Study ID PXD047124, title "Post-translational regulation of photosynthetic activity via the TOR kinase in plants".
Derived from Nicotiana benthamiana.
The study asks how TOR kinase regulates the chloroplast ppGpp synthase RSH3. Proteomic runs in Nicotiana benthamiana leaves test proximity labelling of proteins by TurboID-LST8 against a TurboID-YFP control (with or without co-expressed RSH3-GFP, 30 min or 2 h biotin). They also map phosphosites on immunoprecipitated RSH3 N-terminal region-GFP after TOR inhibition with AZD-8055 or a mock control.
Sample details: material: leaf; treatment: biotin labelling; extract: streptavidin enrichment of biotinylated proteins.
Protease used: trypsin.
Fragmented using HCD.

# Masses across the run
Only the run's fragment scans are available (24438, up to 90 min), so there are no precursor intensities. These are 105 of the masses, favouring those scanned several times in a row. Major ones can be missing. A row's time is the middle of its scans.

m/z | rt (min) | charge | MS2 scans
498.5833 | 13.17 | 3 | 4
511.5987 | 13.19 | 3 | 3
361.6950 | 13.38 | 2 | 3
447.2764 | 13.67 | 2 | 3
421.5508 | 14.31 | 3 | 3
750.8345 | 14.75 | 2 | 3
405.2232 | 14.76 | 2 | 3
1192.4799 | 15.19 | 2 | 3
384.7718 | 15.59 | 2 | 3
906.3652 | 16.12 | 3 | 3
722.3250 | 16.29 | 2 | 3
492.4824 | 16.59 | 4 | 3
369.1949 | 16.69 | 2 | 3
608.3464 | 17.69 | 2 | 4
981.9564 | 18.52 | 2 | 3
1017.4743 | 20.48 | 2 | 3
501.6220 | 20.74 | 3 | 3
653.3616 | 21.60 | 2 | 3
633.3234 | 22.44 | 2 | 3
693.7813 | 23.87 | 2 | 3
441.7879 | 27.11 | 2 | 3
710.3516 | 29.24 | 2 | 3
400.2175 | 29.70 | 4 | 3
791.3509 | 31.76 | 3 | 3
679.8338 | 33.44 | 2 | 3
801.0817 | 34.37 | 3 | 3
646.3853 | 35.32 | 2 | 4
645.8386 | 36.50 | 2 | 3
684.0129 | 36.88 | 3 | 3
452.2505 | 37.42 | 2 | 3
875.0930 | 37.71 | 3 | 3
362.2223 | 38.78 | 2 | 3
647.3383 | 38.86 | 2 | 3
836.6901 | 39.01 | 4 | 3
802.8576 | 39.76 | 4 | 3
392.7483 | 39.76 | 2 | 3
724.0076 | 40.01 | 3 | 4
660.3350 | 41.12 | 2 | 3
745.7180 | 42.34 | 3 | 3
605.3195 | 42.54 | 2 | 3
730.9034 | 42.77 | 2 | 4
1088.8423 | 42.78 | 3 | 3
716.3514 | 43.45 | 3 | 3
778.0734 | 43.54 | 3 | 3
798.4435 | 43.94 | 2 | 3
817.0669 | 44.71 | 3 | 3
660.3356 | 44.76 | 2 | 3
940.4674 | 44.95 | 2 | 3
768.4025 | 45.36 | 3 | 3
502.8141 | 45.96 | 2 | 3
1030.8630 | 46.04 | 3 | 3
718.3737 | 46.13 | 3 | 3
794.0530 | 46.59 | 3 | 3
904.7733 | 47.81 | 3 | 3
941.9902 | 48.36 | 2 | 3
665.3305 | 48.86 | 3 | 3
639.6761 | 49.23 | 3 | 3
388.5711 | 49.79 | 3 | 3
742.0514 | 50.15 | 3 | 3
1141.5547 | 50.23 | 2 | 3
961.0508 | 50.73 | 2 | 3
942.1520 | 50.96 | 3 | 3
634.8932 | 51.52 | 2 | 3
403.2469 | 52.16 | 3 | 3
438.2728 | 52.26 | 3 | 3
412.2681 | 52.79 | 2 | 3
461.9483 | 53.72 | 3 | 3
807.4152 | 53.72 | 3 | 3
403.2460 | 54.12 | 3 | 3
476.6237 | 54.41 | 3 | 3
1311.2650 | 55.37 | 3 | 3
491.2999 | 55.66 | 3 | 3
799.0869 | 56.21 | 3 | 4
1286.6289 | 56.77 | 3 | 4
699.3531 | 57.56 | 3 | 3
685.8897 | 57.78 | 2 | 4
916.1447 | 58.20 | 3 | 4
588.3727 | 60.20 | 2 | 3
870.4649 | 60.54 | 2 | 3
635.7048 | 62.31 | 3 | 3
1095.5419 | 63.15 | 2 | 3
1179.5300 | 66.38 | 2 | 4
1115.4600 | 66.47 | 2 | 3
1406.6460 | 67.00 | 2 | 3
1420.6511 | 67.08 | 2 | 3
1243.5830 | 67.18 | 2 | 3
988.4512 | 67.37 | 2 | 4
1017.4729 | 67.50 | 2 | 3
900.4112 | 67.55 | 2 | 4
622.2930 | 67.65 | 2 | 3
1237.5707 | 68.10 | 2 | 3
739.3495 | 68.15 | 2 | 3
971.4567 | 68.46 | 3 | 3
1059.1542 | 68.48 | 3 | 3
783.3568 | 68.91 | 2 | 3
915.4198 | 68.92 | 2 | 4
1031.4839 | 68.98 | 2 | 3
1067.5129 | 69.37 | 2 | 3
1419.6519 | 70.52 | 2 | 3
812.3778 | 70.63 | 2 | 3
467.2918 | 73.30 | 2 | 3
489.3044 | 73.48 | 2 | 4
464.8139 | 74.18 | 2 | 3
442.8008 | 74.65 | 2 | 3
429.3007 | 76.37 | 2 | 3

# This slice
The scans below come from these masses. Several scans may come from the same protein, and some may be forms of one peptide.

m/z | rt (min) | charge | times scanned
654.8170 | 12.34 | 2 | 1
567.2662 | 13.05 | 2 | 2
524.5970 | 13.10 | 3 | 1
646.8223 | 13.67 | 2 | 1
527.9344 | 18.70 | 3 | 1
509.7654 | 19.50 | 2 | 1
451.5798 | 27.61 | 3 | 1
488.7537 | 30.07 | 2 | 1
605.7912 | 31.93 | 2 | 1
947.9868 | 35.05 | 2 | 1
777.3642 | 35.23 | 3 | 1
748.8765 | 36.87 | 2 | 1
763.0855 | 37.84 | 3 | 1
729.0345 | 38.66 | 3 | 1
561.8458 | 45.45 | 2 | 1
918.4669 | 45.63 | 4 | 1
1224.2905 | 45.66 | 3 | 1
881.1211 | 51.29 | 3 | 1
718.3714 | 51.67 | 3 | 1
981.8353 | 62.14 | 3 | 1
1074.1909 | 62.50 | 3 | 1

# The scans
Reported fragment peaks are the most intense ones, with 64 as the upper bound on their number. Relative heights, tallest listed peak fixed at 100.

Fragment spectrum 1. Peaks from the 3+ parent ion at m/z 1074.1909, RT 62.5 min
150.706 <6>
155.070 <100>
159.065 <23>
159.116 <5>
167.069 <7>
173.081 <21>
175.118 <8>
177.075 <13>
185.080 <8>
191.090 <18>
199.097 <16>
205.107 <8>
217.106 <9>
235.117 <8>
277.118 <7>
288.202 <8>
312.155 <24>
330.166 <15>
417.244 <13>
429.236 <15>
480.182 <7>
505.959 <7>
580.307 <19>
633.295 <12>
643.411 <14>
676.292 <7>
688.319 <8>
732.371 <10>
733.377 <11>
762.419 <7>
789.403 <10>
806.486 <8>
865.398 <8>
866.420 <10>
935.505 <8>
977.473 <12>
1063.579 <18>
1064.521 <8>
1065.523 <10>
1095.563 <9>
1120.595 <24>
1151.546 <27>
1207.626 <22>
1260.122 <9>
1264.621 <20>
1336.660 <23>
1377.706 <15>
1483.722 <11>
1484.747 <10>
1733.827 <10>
Likeliest peptide: DTLVESAALDEETLSYFESGGAELLYEIR, very strong, 99%
What each peak is: 175.118 (y1) | 288.202 (y2) | 312.155 (b3-18) | 330.166 (b3) | 417.244 (y3) | 429.236 (b4) | 580.307 (y4) | 733.377 (y13-18^2+) | 806.486 (y6) | 935.505 (y7) | 1063.579 (y9) | 1120.595 (y10) | 1207.626 (y11) | 1336.660 (y12) | 1483.722 (y13) | 1733.827 (y15)

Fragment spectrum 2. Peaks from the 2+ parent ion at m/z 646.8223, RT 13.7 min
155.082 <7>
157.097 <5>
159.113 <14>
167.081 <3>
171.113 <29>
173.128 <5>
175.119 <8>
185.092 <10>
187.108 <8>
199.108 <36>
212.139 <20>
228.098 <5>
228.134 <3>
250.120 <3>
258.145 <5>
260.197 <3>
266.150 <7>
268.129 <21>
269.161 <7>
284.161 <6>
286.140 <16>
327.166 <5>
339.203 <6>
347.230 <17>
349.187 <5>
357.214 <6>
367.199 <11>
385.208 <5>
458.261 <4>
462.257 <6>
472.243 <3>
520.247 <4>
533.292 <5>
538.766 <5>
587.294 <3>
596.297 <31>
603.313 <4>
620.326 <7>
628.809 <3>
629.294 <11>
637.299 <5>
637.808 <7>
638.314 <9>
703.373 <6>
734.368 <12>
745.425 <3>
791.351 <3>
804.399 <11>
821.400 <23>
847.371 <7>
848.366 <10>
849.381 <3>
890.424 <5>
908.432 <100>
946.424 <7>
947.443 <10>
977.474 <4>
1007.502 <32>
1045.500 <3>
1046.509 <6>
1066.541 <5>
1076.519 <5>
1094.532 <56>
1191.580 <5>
Likeliest peptide: TPSVSSNSADSLK, very strong, 99%
What each peak is: 157.097 (int(PS-28)) | 159.113 (int(SV-28)) | 167.081 (int(PS-18)) | 171.113 (a2) | 185.092 (int(PS)) | 187.108 (int(SV)) | 199.108 (b2) | 258.145 (a3) | 260.197 (y2) | 266.150 (int(PSV-18)) | 268.129 (b3-18) | 284.161 (int(PSV)) | 286.140 (b3) | 347.230 (y3) | 357.214 (a4) | 367.199 (b4-18) | 385.208 (b4) | 462.257 (y4) | 472.243 (b5) | 533.292 (y5) | 538.766 (y11-18^2+) | 587.294 (y12-18^2+) | 596.297 (y12^2+) | 620.326 (y6) | 638.314 (p-17^2+) | 734.368 (y7) | 821.400 (y8) | 890.424 (y9-18) | 908.432 (y9) | 1007.502 (y10) | 1076.519 (y11-18) | 1094.532 (y11) | 1191.580 (y12)

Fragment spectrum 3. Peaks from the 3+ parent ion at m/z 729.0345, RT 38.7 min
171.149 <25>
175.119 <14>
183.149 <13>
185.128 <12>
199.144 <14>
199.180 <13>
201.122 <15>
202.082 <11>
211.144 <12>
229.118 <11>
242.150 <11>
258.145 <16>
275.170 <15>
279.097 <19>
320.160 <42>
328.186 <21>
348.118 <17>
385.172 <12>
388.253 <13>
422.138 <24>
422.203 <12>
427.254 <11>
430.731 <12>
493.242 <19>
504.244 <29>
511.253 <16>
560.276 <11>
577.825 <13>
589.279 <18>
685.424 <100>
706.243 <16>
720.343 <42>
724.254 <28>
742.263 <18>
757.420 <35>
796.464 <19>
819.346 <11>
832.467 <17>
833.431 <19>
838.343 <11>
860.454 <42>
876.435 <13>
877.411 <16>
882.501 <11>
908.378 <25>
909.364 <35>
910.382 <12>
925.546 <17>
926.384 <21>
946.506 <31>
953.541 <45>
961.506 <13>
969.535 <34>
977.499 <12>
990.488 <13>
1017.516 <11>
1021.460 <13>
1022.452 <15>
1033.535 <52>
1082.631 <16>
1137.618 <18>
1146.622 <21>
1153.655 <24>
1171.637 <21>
Likeliest peptide: EYM(ox)SNTLAILSNM(ox)PSLLQK, very strong, 99%
What each peak is: 258.145 (y2-17) | 275.170 (y2) | 388.253 (y3) | 422.138 (b3-18) | 685.424 (y6) | 724.254 (b6-18) | 742.263 (b6) | 832.467 (y7) | 838.343 (b7-17) | 882.501 (y8-64) | 908.378 (b8-18) | 909.364 (b8-17) | 926.384 (b8) | 946.506 (y8) | 969.535 (y9-64) | 1021.460 (b9-18) | 1022.452 (b9-17) | 1033.535 (y9) | 1146.622 (y10)

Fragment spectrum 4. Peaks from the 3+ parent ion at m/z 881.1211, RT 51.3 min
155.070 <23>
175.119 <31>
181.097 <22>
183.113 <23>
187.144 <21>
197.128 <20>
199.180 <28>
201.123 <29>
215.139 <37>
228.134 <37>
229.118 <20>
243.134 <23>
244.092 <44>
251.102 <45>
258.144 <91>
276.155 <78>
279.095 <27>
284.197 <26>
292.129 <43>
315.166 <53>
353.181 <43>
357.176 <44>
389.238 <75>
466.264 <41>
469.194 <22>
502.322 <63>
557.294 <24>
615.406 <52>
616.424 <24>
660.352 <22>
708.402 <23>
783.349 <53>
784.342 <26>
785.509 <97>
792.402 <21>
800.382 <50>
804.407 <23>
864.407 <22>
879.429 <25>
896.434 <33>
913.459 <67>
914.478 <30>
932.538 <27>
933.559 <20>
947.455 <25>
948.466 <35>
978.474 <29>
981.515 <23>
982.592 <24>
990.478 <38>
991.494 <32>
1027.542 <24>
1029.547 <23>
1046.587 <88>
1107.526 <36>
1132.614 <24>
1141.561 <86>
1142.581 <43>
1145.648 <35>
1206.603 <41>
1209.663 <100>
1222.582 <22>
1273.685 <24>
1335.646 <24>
Likeliest peptide: LSNLENELLDYQYNM(ox)GLLLIEK, very strong, 99%
What each peak is: 183.113 (b2-18) | 201.123 (b2) | 215.139 (int(LE-28)) | 228.134 (int(NL)) | 229.118 (int(LD)) | 243.134 (int(LE)) | 244.092 (int(EN)) | 251.102 (int(DY-28)) | 258.144 (y2-18) | 276.155 (y2) | 279.095 (int(DY)) | 284.197 (int(GLL)) | 292.129 (int(YQ)) | 315.166 (b3) | 357.176 (int(NLE)) | 389.238 (y3) | 502.322 (y4) | 557.294 (b5) | 615.406 (y5) | 660.352 (y11-18^2+) | 783.349 (b7-17) | 785.509 (y7) | 800.382 (b7) | 896.434 (b8-17) | 913.459 (b8) | 932.538 (y8) | 982.592 (y9-64) | 1029.547 (y9-17) | 1046.587 (y9) | 1141.561 (b10) | 1145.648 (y10-64) | 1209.663 (y10)

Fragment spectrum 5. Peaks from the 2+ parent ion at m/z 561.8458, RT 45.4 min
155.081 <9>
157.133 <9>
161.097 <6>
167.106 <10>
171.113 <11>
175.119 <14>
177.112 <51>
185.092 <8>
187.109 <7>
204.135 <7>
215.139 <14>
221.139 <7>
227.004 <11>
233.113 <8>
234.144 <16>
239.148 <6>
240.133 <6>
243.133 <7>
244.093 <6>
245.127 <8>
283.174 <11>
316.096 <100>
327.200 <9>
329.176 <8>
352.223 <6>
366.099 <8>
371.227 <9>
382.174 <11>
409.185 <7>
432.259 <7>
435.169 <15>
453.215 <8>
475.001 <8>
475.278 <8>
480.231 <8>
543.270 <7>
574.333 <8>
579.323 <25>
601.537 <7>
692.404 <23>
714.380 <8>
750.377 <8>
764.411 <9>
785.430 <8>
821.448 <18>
Likeliest peptide: not identified

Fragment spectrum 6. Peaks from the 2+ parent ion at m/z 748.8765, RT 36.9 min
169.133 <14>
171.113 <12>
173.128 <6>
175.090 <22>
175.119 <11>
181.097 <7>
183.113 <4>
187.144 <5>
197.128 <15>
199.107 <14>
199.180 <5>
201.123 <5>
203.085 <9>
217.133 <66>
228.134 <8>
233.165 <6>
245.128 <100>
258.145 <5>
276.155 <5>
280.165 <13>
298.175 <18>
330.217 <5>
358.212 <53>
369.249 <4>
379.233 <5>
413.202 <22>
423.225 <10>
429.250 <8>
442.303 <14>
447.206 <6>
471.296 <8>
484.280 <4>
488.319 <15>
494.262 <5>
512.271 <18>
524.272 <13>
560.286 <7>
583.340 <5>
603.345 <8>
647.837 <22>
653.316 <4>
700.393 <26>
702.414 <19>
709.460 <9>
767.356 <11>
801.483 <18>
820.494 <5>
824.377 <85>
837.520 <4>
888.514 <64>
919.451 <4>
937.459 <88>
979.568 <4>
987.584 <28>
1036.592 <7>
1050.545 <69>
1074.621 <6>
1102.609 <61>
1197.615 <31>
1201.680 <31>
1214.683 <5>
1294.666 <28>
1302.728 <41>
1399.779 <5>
Likeliest peptide: AMPFIIGNETFEK, very strong, 99%
What each peak is: 175.090 (a2) | 203.085 (b2) | 258.145 (y2-18) | 276.155 (y2) | 358.212 (int(PFI)) | 423.225 (y3) | 447.206 (b4) | 471.296 (int(PFII)) | 524.272 (y4) | 560.286 (b5) | 647.837 (y11^2+) | 653.316 (y5) | 767.356 (y6) | 824.377 (y7) | 919.451 (y8-18) | 937.459 (y8) | 1050.545 (y9) | 1197.615 (y10) | 1294.666 (y11)

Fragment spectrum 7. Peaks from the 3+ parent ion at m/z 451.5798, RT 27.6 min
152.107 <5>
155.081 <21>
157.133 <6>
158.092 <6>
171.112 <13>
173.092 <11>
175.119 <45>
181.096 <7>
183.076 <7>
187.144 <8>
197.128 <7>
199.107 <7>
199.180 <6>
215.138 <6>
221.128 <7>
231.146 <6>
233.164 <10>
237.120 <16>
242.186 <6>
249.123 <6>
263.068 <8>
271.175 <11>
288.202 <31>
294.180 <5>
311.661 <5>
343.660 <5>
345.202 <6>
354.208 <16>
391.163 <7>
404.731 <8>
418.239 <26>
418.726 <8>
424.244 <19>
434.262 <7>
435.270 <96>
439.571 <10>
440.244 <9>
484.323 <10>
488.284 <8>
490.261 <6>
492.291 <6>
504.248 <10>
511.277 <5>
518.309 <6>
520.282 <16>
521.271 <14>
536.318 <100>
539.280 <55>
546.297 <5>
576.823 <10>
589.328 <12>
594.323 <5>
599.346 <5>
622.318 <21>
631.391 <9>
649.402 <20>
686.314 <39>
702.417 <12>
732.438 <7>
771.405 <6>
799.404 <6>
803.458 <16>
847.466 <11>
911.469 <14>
Likeliest peptide: EALKDM(ox)LTFIR, very strong, 99%
What each peak is: 158.092 (y1-17) | 173.092 (a2) | 175.119 (y1) | 183.076 (b2-18) | 187.144 (int(LT-28)) | 197.128 (int(LT-18)) | 215.138 (int(LT)) | 221.128 (int(TF-28)) | 242.186 (int(LK)) | 249.123 (int(TF)) | 263.068 (int(DM(ox))) | 271.175 (y2-17) | 288.202 (y2) | 343.660 (b6-18^2+) | 391.163 (int(KDM(ox))) | 418.239 (y3-17) | 435.270 (y3) | 488.284 (y8-64^2+) | 504.248 (int(LKDM(ox))) | 511.277 (y8-18^2+) | 518.309 (y4-18) | 520.282 (y8^2+) | 536.318 (y4) | 539.280 (b5-18) | 576.823 (y9^2+) | 631.391 (y5-18) | 649.402 (y5) | 686.314 (b6-18) | 732.438 (y6-64) | 799.404 (b7-18) | 847.466 (y7-64) | 911.469 (y7)

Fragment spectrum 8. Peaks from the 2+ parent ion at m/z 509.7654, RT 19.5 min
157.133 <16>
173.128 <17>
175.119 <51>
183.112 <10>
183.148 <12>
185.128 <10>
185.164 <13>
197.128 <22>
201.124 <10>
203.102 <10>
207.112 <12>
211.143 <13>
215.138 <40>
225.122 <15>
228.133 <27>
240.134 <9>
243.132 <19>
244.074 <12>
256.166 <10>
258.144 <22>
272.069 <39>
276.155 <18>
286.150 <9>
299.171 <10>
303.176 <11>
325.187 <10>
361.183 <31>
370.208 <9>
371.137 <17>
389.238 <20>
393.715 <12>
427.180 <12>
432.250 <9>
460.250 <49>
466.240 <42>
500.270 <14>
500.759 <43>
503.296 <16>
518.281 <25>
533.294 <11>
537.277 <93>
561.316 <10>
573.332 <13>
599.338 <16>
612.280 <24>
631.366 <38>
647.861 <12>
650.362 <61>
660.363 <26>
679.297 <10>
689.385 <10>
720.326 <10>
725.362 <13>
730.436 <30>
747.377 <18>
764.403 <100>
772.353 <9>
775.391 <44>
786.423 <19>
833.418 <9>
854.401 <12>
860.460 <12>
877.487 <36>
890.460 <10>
Likeliest peptide: QC(cam)VLELEK, very strong, 99%
What each peak is: 258.144 (y2-18) | 272.069 (b2-17) | 276.155 (y2) | 371.137 (b3-17) | 389.238 (y3) | 500.270 (y4-18) | 500.759 (p-18^2+) | 518.281 (y4) | 612.280 (b5-18) | 631.366 (y5) | 725.362 (b6-18) | 730.436 (y6) | 854.401 (b7-18) | 890.460 (y7)
Looks chimeric with: AALNLAYQR (2+, m/z 510.29): 175.119 (y1) | 256.166 (b3) | 303.176 (y2) | 370.208 (b4) | 466.240 (y3) | 537.277 (y4) | 650.362 (y5) | 764.403 (y6) | 877.487 (y7)

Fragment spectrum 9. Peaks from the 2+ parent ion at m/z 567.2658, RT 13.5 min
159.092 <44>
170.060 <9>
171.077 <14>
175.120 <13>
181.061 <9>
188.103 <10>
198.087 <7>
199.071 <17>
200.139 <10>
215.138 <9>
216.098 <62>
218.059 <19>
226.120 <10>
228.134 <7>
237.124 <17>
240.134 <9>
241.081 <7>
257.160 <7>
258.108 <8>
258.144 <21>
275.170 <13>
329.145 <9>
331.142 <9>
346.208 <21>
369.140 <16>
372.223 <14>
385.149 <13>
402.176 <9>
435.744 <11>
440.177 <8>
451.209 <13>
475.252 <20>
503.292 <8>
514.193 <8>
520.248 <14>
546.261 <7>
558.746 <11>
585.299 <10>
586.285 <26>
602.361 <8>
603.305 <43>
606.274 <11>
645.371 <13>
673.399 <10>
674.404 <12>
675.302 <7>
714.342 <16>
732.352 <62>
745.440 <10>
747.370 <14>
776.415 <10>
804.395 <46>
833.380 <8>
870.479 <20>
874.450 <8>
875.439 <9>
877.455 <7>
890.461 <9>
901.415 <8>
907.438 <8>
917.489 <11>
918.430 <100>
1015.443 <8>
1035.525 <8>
Likeliest peptide: TNWEQEAQK, very strong, 99%
What each peak is: 159.092 (immonium W) | 188.103 (a2) | 198.087 (b2-18) | 199.071 (b2-17) | 216.098 (b2) | 257.160 (y2-18) | 258.108 (int(EQ)) | 258.144 (y2-17) | 275.170 (y2) | 329.145 (int(QEA)) | 346.208 (y3) | 385.149 (b3-17) | 402.176 (b3) | 451.209 (y7-17^2+) | 475.252 (y4) | 514.193 (b4-17) | 558.746 (p-17^2+) | 585.299 (y5-18) | 586.285 (y5-17) | 603.305 (y5) | 714.342 (y6-18) | 732.352 (y6) | 918.430 (y7) | 1015.443 (y8-17)

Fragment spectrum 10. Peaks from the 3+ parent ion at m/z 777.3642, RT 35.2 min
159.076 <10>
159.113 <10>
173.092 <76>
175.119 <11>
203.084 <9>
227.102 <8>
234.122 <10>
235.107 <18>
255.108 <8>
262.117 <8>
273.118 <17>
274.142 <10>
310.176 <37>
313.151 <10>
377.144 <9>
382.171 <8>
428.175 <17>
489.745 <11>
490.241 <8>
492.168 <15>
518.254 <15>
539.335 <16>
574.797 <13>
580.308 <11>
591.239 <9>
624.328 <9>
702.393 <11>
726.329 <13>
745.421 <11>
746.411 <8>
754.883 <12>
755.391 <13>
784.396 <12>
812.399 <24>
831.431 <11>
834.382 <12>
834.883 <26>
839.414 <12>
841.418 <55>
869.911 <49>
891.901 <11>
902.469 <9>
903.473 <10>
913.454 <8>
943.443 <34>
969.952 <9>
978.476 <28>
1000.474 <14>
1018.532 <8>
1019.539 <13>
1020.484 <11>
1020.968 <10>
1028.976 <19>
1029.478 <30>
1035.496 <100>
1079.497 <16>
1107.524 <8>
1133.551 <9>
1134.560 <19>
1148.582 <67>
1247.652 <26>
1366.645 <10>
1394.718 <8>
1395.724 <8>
Likeliest peptide: no confident match

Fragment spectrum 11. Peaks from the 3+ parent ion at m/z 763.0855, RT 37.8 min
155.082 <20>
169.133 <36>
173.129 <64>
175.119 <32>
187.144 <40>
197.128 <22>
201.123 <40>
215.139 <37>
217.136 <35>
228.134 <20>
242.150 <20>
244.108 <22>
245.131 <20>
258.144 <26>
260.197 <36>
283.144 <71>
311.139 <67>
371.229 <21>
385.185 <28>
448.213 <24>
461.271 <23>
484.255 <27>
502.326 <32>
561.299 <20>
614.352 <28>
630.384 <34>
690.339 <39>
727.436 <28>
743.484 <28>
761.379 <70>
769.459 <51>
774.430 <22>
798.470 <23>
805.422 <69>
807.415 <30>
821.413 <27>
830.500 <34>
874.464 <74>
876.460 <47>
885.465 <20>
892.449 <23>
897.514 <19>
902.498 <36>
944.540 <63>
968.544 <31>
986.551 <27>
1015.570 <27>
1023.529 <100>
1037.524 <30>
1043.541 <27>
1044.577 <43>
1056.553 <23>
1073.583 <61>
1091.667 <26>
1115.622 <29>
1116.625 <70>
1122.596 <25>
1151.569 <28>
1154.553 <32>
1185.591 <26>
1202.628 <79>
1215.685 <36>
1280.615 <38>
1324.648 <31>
Likeliest peptide: LKEATALATSVEENSLQLELK, very strong, 99%
What each peak is: 260.197 (y2) | 371.229 (b3) | 502.326 (y4) | 614.352 (b6) | 630.384 (y5) | 727.436 (b7) | 798.470 (b8) | 830.500 (y7) | 944.540 (y8) | 968.544 (b10-18) | 986.551 (b10) | 1023.529 (y19^2+) | 1056.553 (y9-17) | 1073.583 (y9) | 1185.591 (y10-17) | 1202.628 (y10)

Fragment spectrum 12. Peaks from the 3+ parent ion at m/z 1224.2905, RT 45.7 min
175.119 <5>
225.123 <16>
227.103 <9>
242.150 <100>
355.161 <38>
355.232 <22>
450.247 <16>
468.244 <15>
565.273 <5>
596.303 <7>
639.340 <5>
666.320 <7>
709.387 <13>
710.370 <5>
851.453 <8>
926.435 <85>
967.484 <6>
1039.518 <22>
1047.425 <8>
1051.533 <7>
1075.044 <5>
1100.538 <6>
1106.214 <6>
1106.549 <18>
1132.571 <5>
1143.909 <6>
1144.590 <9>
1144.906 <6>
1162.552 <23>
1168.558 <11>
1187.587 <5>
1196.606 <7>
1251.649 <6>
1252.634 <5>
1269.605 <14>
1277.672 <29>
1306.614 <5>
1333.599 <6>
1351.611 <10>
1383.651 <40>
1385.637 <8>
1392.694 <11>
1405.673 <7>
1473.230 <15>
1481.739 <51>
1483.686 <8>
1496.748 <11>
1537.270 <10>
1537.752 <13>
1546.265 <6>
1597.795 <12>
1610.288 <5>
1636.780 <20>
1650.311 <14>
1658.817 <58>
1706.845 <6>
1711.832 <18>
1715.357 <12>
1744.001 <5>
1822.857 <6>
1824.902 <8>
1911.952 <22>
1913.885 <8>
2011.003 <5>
Likeliest peptide: LQLPEQPQNTLFNHVSINTINTELPYTDQFR, very strong, 99%
What each peak is: 175.119 (y1) | 225.123 (b2-17) | 227.103 (int(PE)) | 242.150 (b2) | 355.161 (int(PEQ)) | 355.232 (b3) | 450.247 (y3) | 468.244 (int(QLPE)) | 565.273 (y4) | 666.320 (y5) | 709.387 (b6) | 926.435 (y7) | 1039.518 (y8) | 1106.214 (y28^3+) | 1106.549 (y28^3+ M+1) | 1132.571 (b10-17) | 1143.909 (y29^3+) | 1168.558 (y9) | 1252.634 (y21-18^2+) | 1269.605 (y10) | 1383.651 (y11) | 1473.230 (y25-17^2+) | 1481.739 (y25^2+) | 1496.748 (y12) | 1537.270 (y26-17^2+) | 1597.795 (y13) | 1610.288 (y27^2+) | 1650.311 (y28-17^2+) | 1658.817 (y28^2+) | 1706.845 (y29-17^2+) | 1711.832 (y14) | 1715.357 (y29^2+) | 1824.902 (y15) | 1911.952 (y16) | 2011.003 (y17)

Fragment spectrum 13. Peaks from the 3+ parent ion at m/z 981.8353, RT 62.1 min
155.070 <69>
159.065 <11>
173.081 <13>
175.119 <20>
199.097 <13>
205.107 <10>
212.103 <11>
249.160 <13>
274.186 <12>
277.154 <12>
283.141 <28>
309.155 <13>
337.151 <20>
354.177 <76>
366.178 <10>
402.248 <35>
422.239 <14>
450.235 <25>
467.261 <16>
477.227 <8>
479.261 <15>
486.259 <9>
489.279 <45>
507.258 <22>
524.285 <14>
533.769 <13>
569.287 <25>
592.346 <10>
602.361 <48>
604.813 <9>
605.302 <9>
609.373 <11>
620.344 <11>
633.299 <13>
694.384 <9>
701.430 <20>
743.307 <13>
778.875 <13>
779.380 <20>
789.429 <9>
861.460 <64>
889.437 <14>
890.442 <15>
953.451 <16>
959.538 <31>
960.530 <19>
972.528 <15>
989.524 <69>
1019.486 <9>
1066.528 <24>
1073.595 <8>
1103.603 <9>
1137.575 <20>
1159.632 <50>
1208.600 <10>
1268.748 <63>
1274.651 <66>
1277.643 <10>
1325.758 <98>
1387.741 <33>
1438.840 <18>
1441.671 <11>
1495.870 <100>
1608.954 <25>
Likeliest peptide: YIATM(ox)M(ox)PLLAASNFLDGLQC(cam)VLSGAVR, very strong, 99%
What each peak is: 175.119 (y1) | 249.160 (a2) | 274.186 (y2) | 277.154 (b2) | 402.248 (y4) | 486.259 (y9-18^2+) | 489.279 (y5) | 602.361 (y6) | 694.384 (y13^2+) | 701.430 (y7) | 743.307 (b6) | 861.460 (y8) | 953.451 (b8) | 989.524 (y9) | 1066.528 (b9) | 1137.575 (b10) | 1159.632 (y11) | 1208.600 (b11) | 1274.651 (y12) | 1277.643 (b12-18) | 1387.741 (y13)

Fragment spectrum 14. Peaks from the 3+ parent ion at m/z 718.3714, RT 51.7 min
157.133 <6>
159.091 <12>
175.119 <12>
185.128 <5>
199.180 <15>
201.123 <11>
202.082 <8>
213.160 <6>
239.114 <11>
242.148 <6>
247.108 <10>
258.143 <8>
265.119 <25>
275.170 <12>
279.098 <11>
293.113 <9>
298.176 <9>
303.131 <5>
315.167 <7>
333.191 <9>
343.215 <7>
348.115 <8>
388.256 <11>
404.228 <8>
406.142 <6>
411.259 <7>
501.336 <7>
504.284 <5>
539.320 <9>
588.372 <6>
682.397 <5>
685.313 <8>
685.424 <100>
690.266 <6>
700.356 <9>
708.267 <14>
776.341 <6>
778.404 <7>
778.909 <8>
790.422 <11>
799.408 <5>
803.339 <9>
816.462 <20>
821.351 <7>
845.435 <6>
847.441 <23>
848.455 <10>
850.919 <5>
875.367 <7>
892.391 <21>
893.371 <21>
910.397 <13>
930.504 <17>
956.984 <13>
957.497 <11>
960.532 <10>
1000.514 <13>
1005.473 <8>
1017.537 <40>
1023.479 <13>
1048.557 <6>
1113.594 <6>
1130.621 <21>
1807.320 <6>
Compared with scan 3, this peptide measures about 31.99 Da lighter. Recurring here: scan 3's y2, y3 and y6.
Likeliest peptide: EYMSNTLAILSNMPSLLQK, very strong, 99%
What each peak is: 157.133 (int(LA-28)) | 185.128 (int(LA)) | 201.123 (int(LS)) | 202.082 (int(SN)) | 242.148 (int(LQ)) | 258.143 (y2-17) | 265.119 (a2) | 275.170 (y2) | 293.113 (b2) | 298.176 (int(PSL)) | 303.131 (int(SNT)) | 315.167 (int(LSN)) | 343.215 (y6^2+) | 388.256 (y3) | 406.142 (b3-18) | 411.259 (int(PSLL)) | 501.336 (y4) | 539.320 (int(PSLLQ)) | 588.372 (y5) | 685.424 (y6) | 708.267 (b6-18) | 816.462 (y7) | 821.351 (b7-18) | 892.391 (b8-18) | 893.371 (b8-17) | 910.397 (b8) | 930.504 (y8) | 1000.514 (y9-17) | 1005.473 (b9-18) | 1017.537 (y9) | 1023.479 (b9) | 1113.594 (y10-17) | 1130.621 (y10)

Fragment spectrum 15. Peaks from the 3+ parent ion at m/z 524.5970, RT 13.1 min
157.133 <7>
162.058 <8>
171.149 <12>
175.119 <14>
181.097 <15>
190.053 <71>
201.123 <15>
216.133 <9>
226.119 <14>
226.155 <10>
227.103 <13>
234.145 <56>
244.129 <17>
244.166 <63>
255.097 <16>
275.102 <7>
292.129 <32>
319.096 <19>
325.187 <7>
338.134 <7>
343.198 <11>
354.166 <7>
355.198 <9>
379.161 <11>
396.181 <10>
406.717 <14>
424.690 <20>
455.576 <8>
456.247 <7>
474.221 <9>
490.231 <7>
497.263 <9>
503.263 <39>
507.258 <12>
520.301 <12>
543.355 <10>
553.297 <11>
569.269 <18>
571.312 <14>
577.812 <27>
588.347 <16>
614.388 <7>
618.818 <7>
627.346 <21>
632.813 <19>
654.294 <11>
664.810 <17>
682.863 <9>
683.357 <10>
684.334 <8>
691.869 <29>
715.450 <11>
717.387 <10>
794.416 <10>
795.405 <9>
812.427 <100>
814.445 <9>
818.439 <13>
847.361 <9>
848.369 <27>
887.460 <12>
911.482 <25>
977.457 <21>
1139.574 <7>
Likeliest peptide: (ac)-M(ox)EVDKVPARDEPK, very strong, 99%
What each peak is: 162.058 (a1) | 190.053 (b1) | 216.133 (int(DK-28)) | 226.155 (y2-18) | 227.103 (int(EP)) | 244.129 (int(DK)) | 244.166 (y2) | 255.097 (b2-64) | 319.096 (b2) | 343.198 (int(VDK)) | 354.166 (b3-64) | 355.198 (y3-18) | 406.717 (y7^2+) | 456.247 (y8^2+) | 503.263 (p-64^3+) | 520.301 (y9^2+) | 569.269 (int(PARDE)) | 577.812 (y10^2+) | 627.346 (y11^2+) | 664.810 (b11^2+) | 682.863 (y12-18^2+) | 683.357 (y12-17^2+) | 691.869 (y12^2+) | 794.416 (y7-18) | 795.405 (y7-17) | 812.427 (y7)

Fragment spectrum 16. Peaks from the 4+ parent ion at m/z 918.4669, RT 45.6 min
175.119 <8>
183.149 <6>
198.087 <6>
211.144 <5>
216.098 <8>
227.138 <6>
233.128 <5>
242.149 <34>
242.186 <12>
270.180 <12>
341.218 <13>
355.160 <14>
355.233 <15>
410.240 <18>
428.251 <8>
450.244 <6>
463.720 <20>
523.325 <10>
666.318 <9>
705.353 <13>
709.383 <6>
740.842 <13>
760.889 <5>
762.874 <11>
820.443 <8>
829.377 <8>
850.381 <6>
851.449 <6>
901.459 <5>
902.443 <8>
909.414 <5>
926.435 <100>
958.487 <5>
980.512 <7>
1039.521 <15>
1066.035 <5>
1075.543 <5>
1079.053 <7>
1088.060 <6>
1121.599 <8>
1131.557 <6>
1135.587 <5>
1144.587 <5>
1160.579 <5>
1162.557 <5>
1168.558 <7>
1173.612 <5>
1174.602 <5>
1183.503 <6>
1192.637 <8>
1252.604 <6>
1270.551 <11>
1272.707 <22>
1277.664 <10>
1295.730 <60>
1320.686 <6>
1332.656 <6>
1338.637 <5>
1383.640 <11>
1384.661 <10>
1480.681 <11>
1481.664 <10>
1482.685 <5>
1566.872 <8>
The same neutral mass as scan 12, at another charge and at about the same time. Recurring here: scan 12's b6, y1, y3, y5, y7, y8, y9 and y11.
Likeliest peptide: LQLPEQPQNTLFNHVSINTINTELPYTDQFR, strong, 90%
What each peak is: 175.119 (y1) | 183.149 (int(LP-28)) | 198.087 (int(NT-18)) | 211.144 (int(LP)) | 216.098 (int(NT)) | 242.149 (b2) | 355.160 (int(PEQ)) | 355.233 (b3) | 450.244 (y3) | 463.720 (y7^2+) | 666.318 (y5) | 709.383 (b6) | 829.377 (y6) | 909.414 (y7-17) | 926.435 (y7) | 980.512 (b17^2+) | 1039.521 (y8) | 1079.053 (b19-18^2+) | 1088.060 (b19^2+) | 1131.557 (y19^2+) | 1135.587 (b20-18^2+) | 1168.558 (y9) | 1383.640 (y11)
Looks chimeric with: WAM(ox)LGAAGFVIPEAFNK (2+, m/z 919.46): 705.353 (y6) | 1121.599 (y10) | 1192.637 (y11) | 1320.686 (y13)

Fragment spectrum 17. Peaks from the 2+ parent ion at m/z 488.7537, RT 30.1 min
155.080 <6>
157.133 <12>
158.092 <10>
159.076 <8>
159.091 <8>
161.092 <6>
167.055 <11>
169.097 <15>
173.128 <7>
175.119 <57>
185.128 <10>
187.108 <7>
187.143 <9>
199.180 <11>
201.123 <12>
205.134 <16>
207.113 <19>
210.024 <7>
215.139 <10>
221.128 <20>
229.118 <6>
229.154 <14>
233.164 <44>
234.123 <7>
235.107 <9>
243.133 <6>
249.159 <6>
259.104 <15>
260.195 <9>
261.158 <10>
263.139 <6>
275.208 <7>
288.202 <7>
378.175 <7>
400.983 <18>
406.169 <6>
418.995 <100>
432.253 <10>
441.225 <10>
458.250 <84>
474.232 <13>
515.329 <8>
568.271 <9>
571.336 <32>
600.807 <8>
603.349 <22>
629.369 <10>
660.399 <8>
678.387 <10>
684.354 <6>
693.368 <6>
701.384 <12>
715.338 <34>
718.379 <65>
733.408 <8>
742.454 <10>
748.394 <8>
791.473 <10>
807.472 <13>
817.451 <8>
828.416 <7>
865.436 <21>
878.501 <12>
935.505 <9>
Likeliest peptide: SGNFLPWR, strong, 95%
What each peak is: 158.092 (y1-17) | 159.091 (immonium W) | 175.119 (y1) | 259.104 (b3) | 378.175 (a4) | 406.169 (b4) | 441.225 (y3-17) | 458.250 (y3) | 571.336 (y4) | 701.384 (y5-17)

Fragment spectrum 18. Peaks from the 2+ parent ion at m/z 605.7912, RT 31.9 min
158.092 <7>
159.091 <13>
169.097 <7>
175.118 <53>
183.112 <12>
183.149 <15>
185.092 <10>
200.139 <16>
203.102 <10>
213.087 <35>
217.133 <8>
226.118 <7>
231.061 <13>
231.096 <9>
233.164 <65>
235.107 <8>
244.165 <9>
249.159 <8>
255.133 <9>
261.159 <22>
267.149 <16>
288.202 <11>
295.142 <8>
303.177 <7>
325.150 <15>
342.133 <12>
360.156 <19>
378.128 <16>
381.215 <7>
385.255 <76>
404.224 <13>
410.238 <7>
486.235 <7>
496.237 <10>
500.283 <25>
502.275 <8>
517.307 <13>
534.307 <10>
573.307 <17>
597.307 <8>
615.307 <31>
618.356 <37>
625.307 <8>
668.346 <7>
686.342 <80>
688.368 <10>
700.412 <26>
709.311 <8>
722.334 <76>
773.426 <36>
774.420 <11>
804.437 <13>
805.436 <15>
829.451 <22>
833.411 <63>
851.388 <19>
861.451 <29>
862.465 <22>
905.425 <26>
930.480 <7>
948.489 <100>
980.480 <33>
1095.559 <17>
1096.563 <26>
Likeliest peptide: ETFFADDPLR, very strong, 99%
What each peak is: 158.092 (y1-17) | 175.118 (y1) | 203.102 (a2) | 213.087 (b2-18) | 231.096 (b2) | 288.202 (y2) | 360.156 (b3-18) | 385.255 (y3) | 500.283 (y4) | 615.307 (y5) | 686.342 (y6) | 833.411 (y7) | 980.480 (y8)

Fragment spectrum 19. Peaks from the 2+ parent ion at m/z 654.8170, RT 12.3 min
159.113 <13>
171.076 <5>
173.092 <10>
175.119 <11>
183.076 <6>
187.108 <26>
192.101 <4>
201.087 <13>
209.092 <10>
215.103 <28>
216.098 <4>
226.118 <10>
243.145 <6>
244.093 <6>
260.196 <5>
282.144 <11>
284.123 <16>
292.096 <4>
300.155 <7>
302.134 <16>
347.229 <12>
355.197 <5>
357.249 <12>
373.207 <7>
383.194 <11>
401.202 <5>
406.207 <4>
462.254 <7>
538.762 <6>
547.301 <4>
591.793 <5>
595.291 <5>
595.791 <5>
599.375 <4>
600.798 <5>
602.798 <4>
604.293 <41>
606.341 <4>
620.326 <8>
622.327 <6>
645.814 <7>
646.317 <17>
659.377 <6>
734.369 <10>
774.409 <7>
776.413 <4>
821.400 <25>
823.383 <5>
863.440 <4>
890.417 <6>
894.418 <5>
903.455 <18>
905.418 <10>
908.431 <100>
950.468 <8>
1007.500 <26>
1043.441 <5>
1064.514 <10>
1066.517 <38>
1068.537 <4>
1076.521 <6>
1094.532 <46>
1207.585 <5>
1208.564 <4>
Against scan 2, the neutral mass is about 15.99 Da heavier. Shared peaks include that scan's y3, y4, y6, y7, y8, y9, y10 and y11. Moved by the same mass, divided by the ion's charge: that scan's b2 to 215.103, b3 to 302.134, b4 to 401.202, y12 to 1207.585, y12^2+ to 604.293.
Likeliest peptide: TP(ox)SVSSNSADSLK, strong, 90%
What each peak is: 173.092 (int(P(ox)S-28)) | 183.076 (int(P(ox)S-18)) | 187.108 (a2) | 201.087 (int(P(ox)S)) | 215.103 (b2) | 260.196 (y2) | 282.144 (int(P(ox)SV-18)) | 284.123 (b3-18) | 300.155 (int(P(ox)SV)) | 302.134 (b3) | 347.229 (y3) | 373.207 (a4) | 383.194 (b4-18) | 401.202 (b4) | 462.254 (y4) | 538.762 (y11-18^2+) | 595.291 (y12-18^2+) | 595.791 (y12-18^2+ M+1) | 604.293 (y12^2+) | 620.326 (y6) | 645.814 (p-18^2+) | 734.369 (y7) | 821.400 (y8) | 890.417 (y9-18) | 908.431 (y9) | 1007.500 (y10) | 1076.521 (y11-18) | 1094.532 (y11) | 1207.585 (y12)

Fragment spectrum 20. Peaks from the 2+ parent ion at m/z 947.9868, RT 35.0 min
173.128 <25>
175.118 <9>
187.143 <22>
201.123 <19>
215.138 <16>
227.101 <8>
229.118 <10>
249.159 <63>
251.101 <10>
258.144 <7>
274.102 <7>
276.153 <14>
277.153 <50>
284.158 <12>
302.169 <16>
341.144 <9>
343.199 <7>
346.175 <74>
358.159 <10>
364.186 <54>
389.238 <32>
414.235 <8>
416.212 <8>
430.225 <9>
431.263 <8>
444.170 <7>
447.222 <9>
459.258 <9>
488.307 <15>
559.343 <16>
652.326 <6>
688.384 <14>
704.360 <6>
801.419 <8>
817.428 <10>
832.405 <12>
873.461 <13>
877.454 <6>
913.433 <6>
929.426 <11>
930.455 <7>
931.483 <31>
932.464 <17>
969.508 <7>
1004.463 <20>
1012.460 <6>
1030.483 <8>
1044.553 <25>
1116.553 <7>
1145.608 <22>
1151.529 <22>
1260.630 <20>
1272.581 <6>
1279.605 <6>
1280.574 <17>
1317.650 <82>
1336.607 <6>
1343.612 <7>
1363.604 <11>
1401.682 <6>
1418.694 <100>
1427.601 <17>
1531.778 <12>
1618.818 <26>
Likeliest peptide: LYSITGDTLNEEAVLEK, very strong, 99%
What each peak is: 173.128 (int(SI-28)) | 187.143 (int(IT-28)) | 201.123 (int(SI)) | 215.138 (int(IT)) | 249.159 (a2) | 251.101 (int(YS)) | 258.144 (y2-18) | 274.102 (int(TGD)) | 276.153 (y2) | 277.153 (b2) | 284.158 (int(SIT-18)) | 302.169 (int(SIT)) | 346.175 (b3-18) | 364.186 (b3) | 389.238 (y3) | 444.170 (int(NEEA)) | 459.258 (b4-18) | 488.307 (y4) | 559.343 (y5) | 688.384 (y6) | 817.428 (y7) | 1044.553 (y9) | 1145.608 (y10) | 1260.630 (y11) | 1317.650 (y12) | 1401.682 (y13-17) | 1418.694 (y13) | 1531.778 (y14) | 1618.818 (y15)

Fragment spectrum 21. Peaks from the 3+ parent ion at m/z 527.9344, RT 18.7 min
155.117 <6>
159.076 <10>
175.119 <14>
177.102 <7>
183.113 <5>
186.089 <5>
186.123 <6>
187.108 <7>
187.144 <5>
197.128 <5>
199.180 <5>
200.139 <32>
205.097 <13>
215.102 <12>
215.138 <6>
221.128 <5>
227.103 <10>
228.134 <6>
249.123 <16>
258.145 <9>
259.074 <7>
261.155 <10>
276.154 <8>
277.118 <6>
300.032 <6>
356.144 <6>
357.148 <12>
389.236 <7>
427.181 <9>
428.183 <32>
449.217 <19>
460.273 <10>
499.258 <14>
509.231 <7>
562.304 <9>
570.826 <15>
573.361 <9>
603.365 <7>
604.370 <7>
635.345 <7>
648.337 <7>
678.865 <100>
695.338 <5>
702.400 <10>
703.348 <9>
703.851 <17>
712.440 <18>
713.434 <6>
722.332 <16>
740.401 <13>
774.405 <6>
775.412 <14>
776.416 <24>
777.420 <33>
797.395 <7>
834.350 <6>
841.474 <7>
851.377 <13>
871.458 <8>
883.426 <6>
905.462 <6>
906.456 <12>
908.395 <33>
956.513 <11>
Likeliest peptide: GTQNDHNLEIALEK, strong, 90%
What each peak is: 159.076 (b2) | 258.145 (y2-18) | 276.154 (y2) | 389.236 (y3) | 460.273 (y4) | 573.361 (y5) | 648.337 (y11^2+) | 702.400 (y6) | 703.348 (y12-18^2+) | 703.851 (y12-17^2+)

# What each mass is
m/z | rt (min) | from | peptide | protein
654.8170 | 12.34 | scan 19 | TP(ox)SVSSNSADSLK | Pectinesterase 1-like (A0AC58UBI9)
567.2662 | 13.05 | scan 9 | TNWEQEAQK | a variant or close relative of Protein DETOXIFICATION (A0A1U7XYZ1)
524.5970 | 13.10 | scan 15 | (ac)-M(ox)EVDKVPARDEPK | Protein NRT1/ PTR FAMILY 2.11-like (A0A1U7VS15)
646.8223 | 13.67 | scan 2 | TPSVSSNSADSLK | Pectinesterase 1-like (A0AC58UBI9)
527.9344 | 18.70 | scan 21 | GTQNDHNLEIALEK | Protein NRT1/ PTR FAMILY 2.11-like (A0A1U7VS15)
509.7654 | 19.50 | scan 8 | QC(cam)VLELEK | Nuclear matrix constituent protein 1-like protein isoform X1 (A0A1U7X2D8)
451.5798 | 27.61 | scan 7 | EALKDM(ox)LTFIR | Protein DETOXIFICATION (A0A1U7XYZ1)
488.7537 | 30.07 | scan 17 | SGNFLPWR | Rubisco accumulation factor 2, chloroplastic-like (A0A1U7VEY2)
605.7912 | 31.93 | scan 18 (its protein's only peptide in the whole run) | ETFFADDPLR | Sulfate transporter 1.3-like (A0A1U7UW61) (rests on one peptide)
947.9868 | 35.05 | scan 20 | LYSITGDTLNEEAVLEK | 66 kDa stress protein-like (A0A1U7UYW7)
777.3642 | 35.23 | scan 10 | unknown | -
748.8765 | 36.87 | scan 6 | AMPFIIGNETFEK | Protein NRT1/ PTR FAMILY 2.11-like (A0A1U7VS15)
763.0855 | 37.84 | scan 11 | LKEATALATSVEENSLQLELK | Nuclear matrix constituent protein 1-like protein isoform X1 (A0A1U7X2D8)
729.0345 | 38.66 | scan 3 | EYM(ox)SNTLAILSNM(ox)PSLLQK | Pectinesterase 1-like (A0AC58UBI9)
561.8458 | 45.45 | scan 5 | unknown | -
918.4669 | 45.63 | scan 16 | LQLPEQPQNTLFNHVSINTINTELPYTDQFR | Protein NRT1/ PTR FAMILY 2.11-like (A0A1U7VS15)
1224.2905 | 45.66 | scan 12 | LQLPEQPQNTLFNHVSINTINTELPYTDQFR | Protein NRT1/ PTR FAMILY 2.11-like (A0A1U7VS15)
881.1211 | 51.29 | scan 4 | LSNLENELLDYQYNM(ox)GLLLIEK | Nuclear matrix constituent protein 1-like protein isoform X1 (A0A1U7X2D8)
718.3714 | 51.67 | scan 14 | EYMSNTLAILSNMPSLLQK | Pectinesterase 1-like (A0AC58UBI9)
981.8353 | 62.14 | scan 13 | YIATM(ox)M(ox)PLLAASNFLDGLQC(cam)VLSGAVR | Protein DETOXIFICATION (A0A1U7XYZ1)
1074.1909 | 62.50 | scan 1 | DTLVESAALDEETLSYFESGGAELLYEIR | Rubisco accumulation factor 2, chloroplastic-like (A0A1U7VEY2)

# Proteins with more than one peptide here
- Scans 1 and 17: 2 peptides of Rubisco accumulation factor 2, chloroplastic-like (LOC104216542, A0A1U7VEY2, Nicotiana sylvestris). These scans cover residues 138-166 and 361-368 of its 451 residues.
- Scans 2, 3, 14 and 19: 2 peptides of Pectinesterase 1-like (LOC142179873, A0AC58UBI9, Nicotiana tabacum). These scans cover residues 65-77 and 219-237 of its 243 residues.
- Scans 4, 8 and 11: 3 peptides of Nuclear matrix constituent protein 1-like protein isoform X1 (LOC104233303, A0A1U7X2D8, Nicotiana sylvestris). These scans cover residues 60-81, 132-139 and 159-179 of its 1142 residues.
- Scans 6, 12, 15, 16 and 21: 4 peptides of Protein NRT1/ PTR FAMILY 2.11-like (LOC104216375, A0A1U7VS15, Nicotiana sylvestris). These scans cover residues 1-13, 19-31, 254-284 and 564-577 of its 585 residues.
- Scans 7, 9 and 13: 3 peptides of Protein DETOXIFICATION (LOC104243662, A0A1U7XYZ1, Nicotiana sylvestris) or of its close relatives.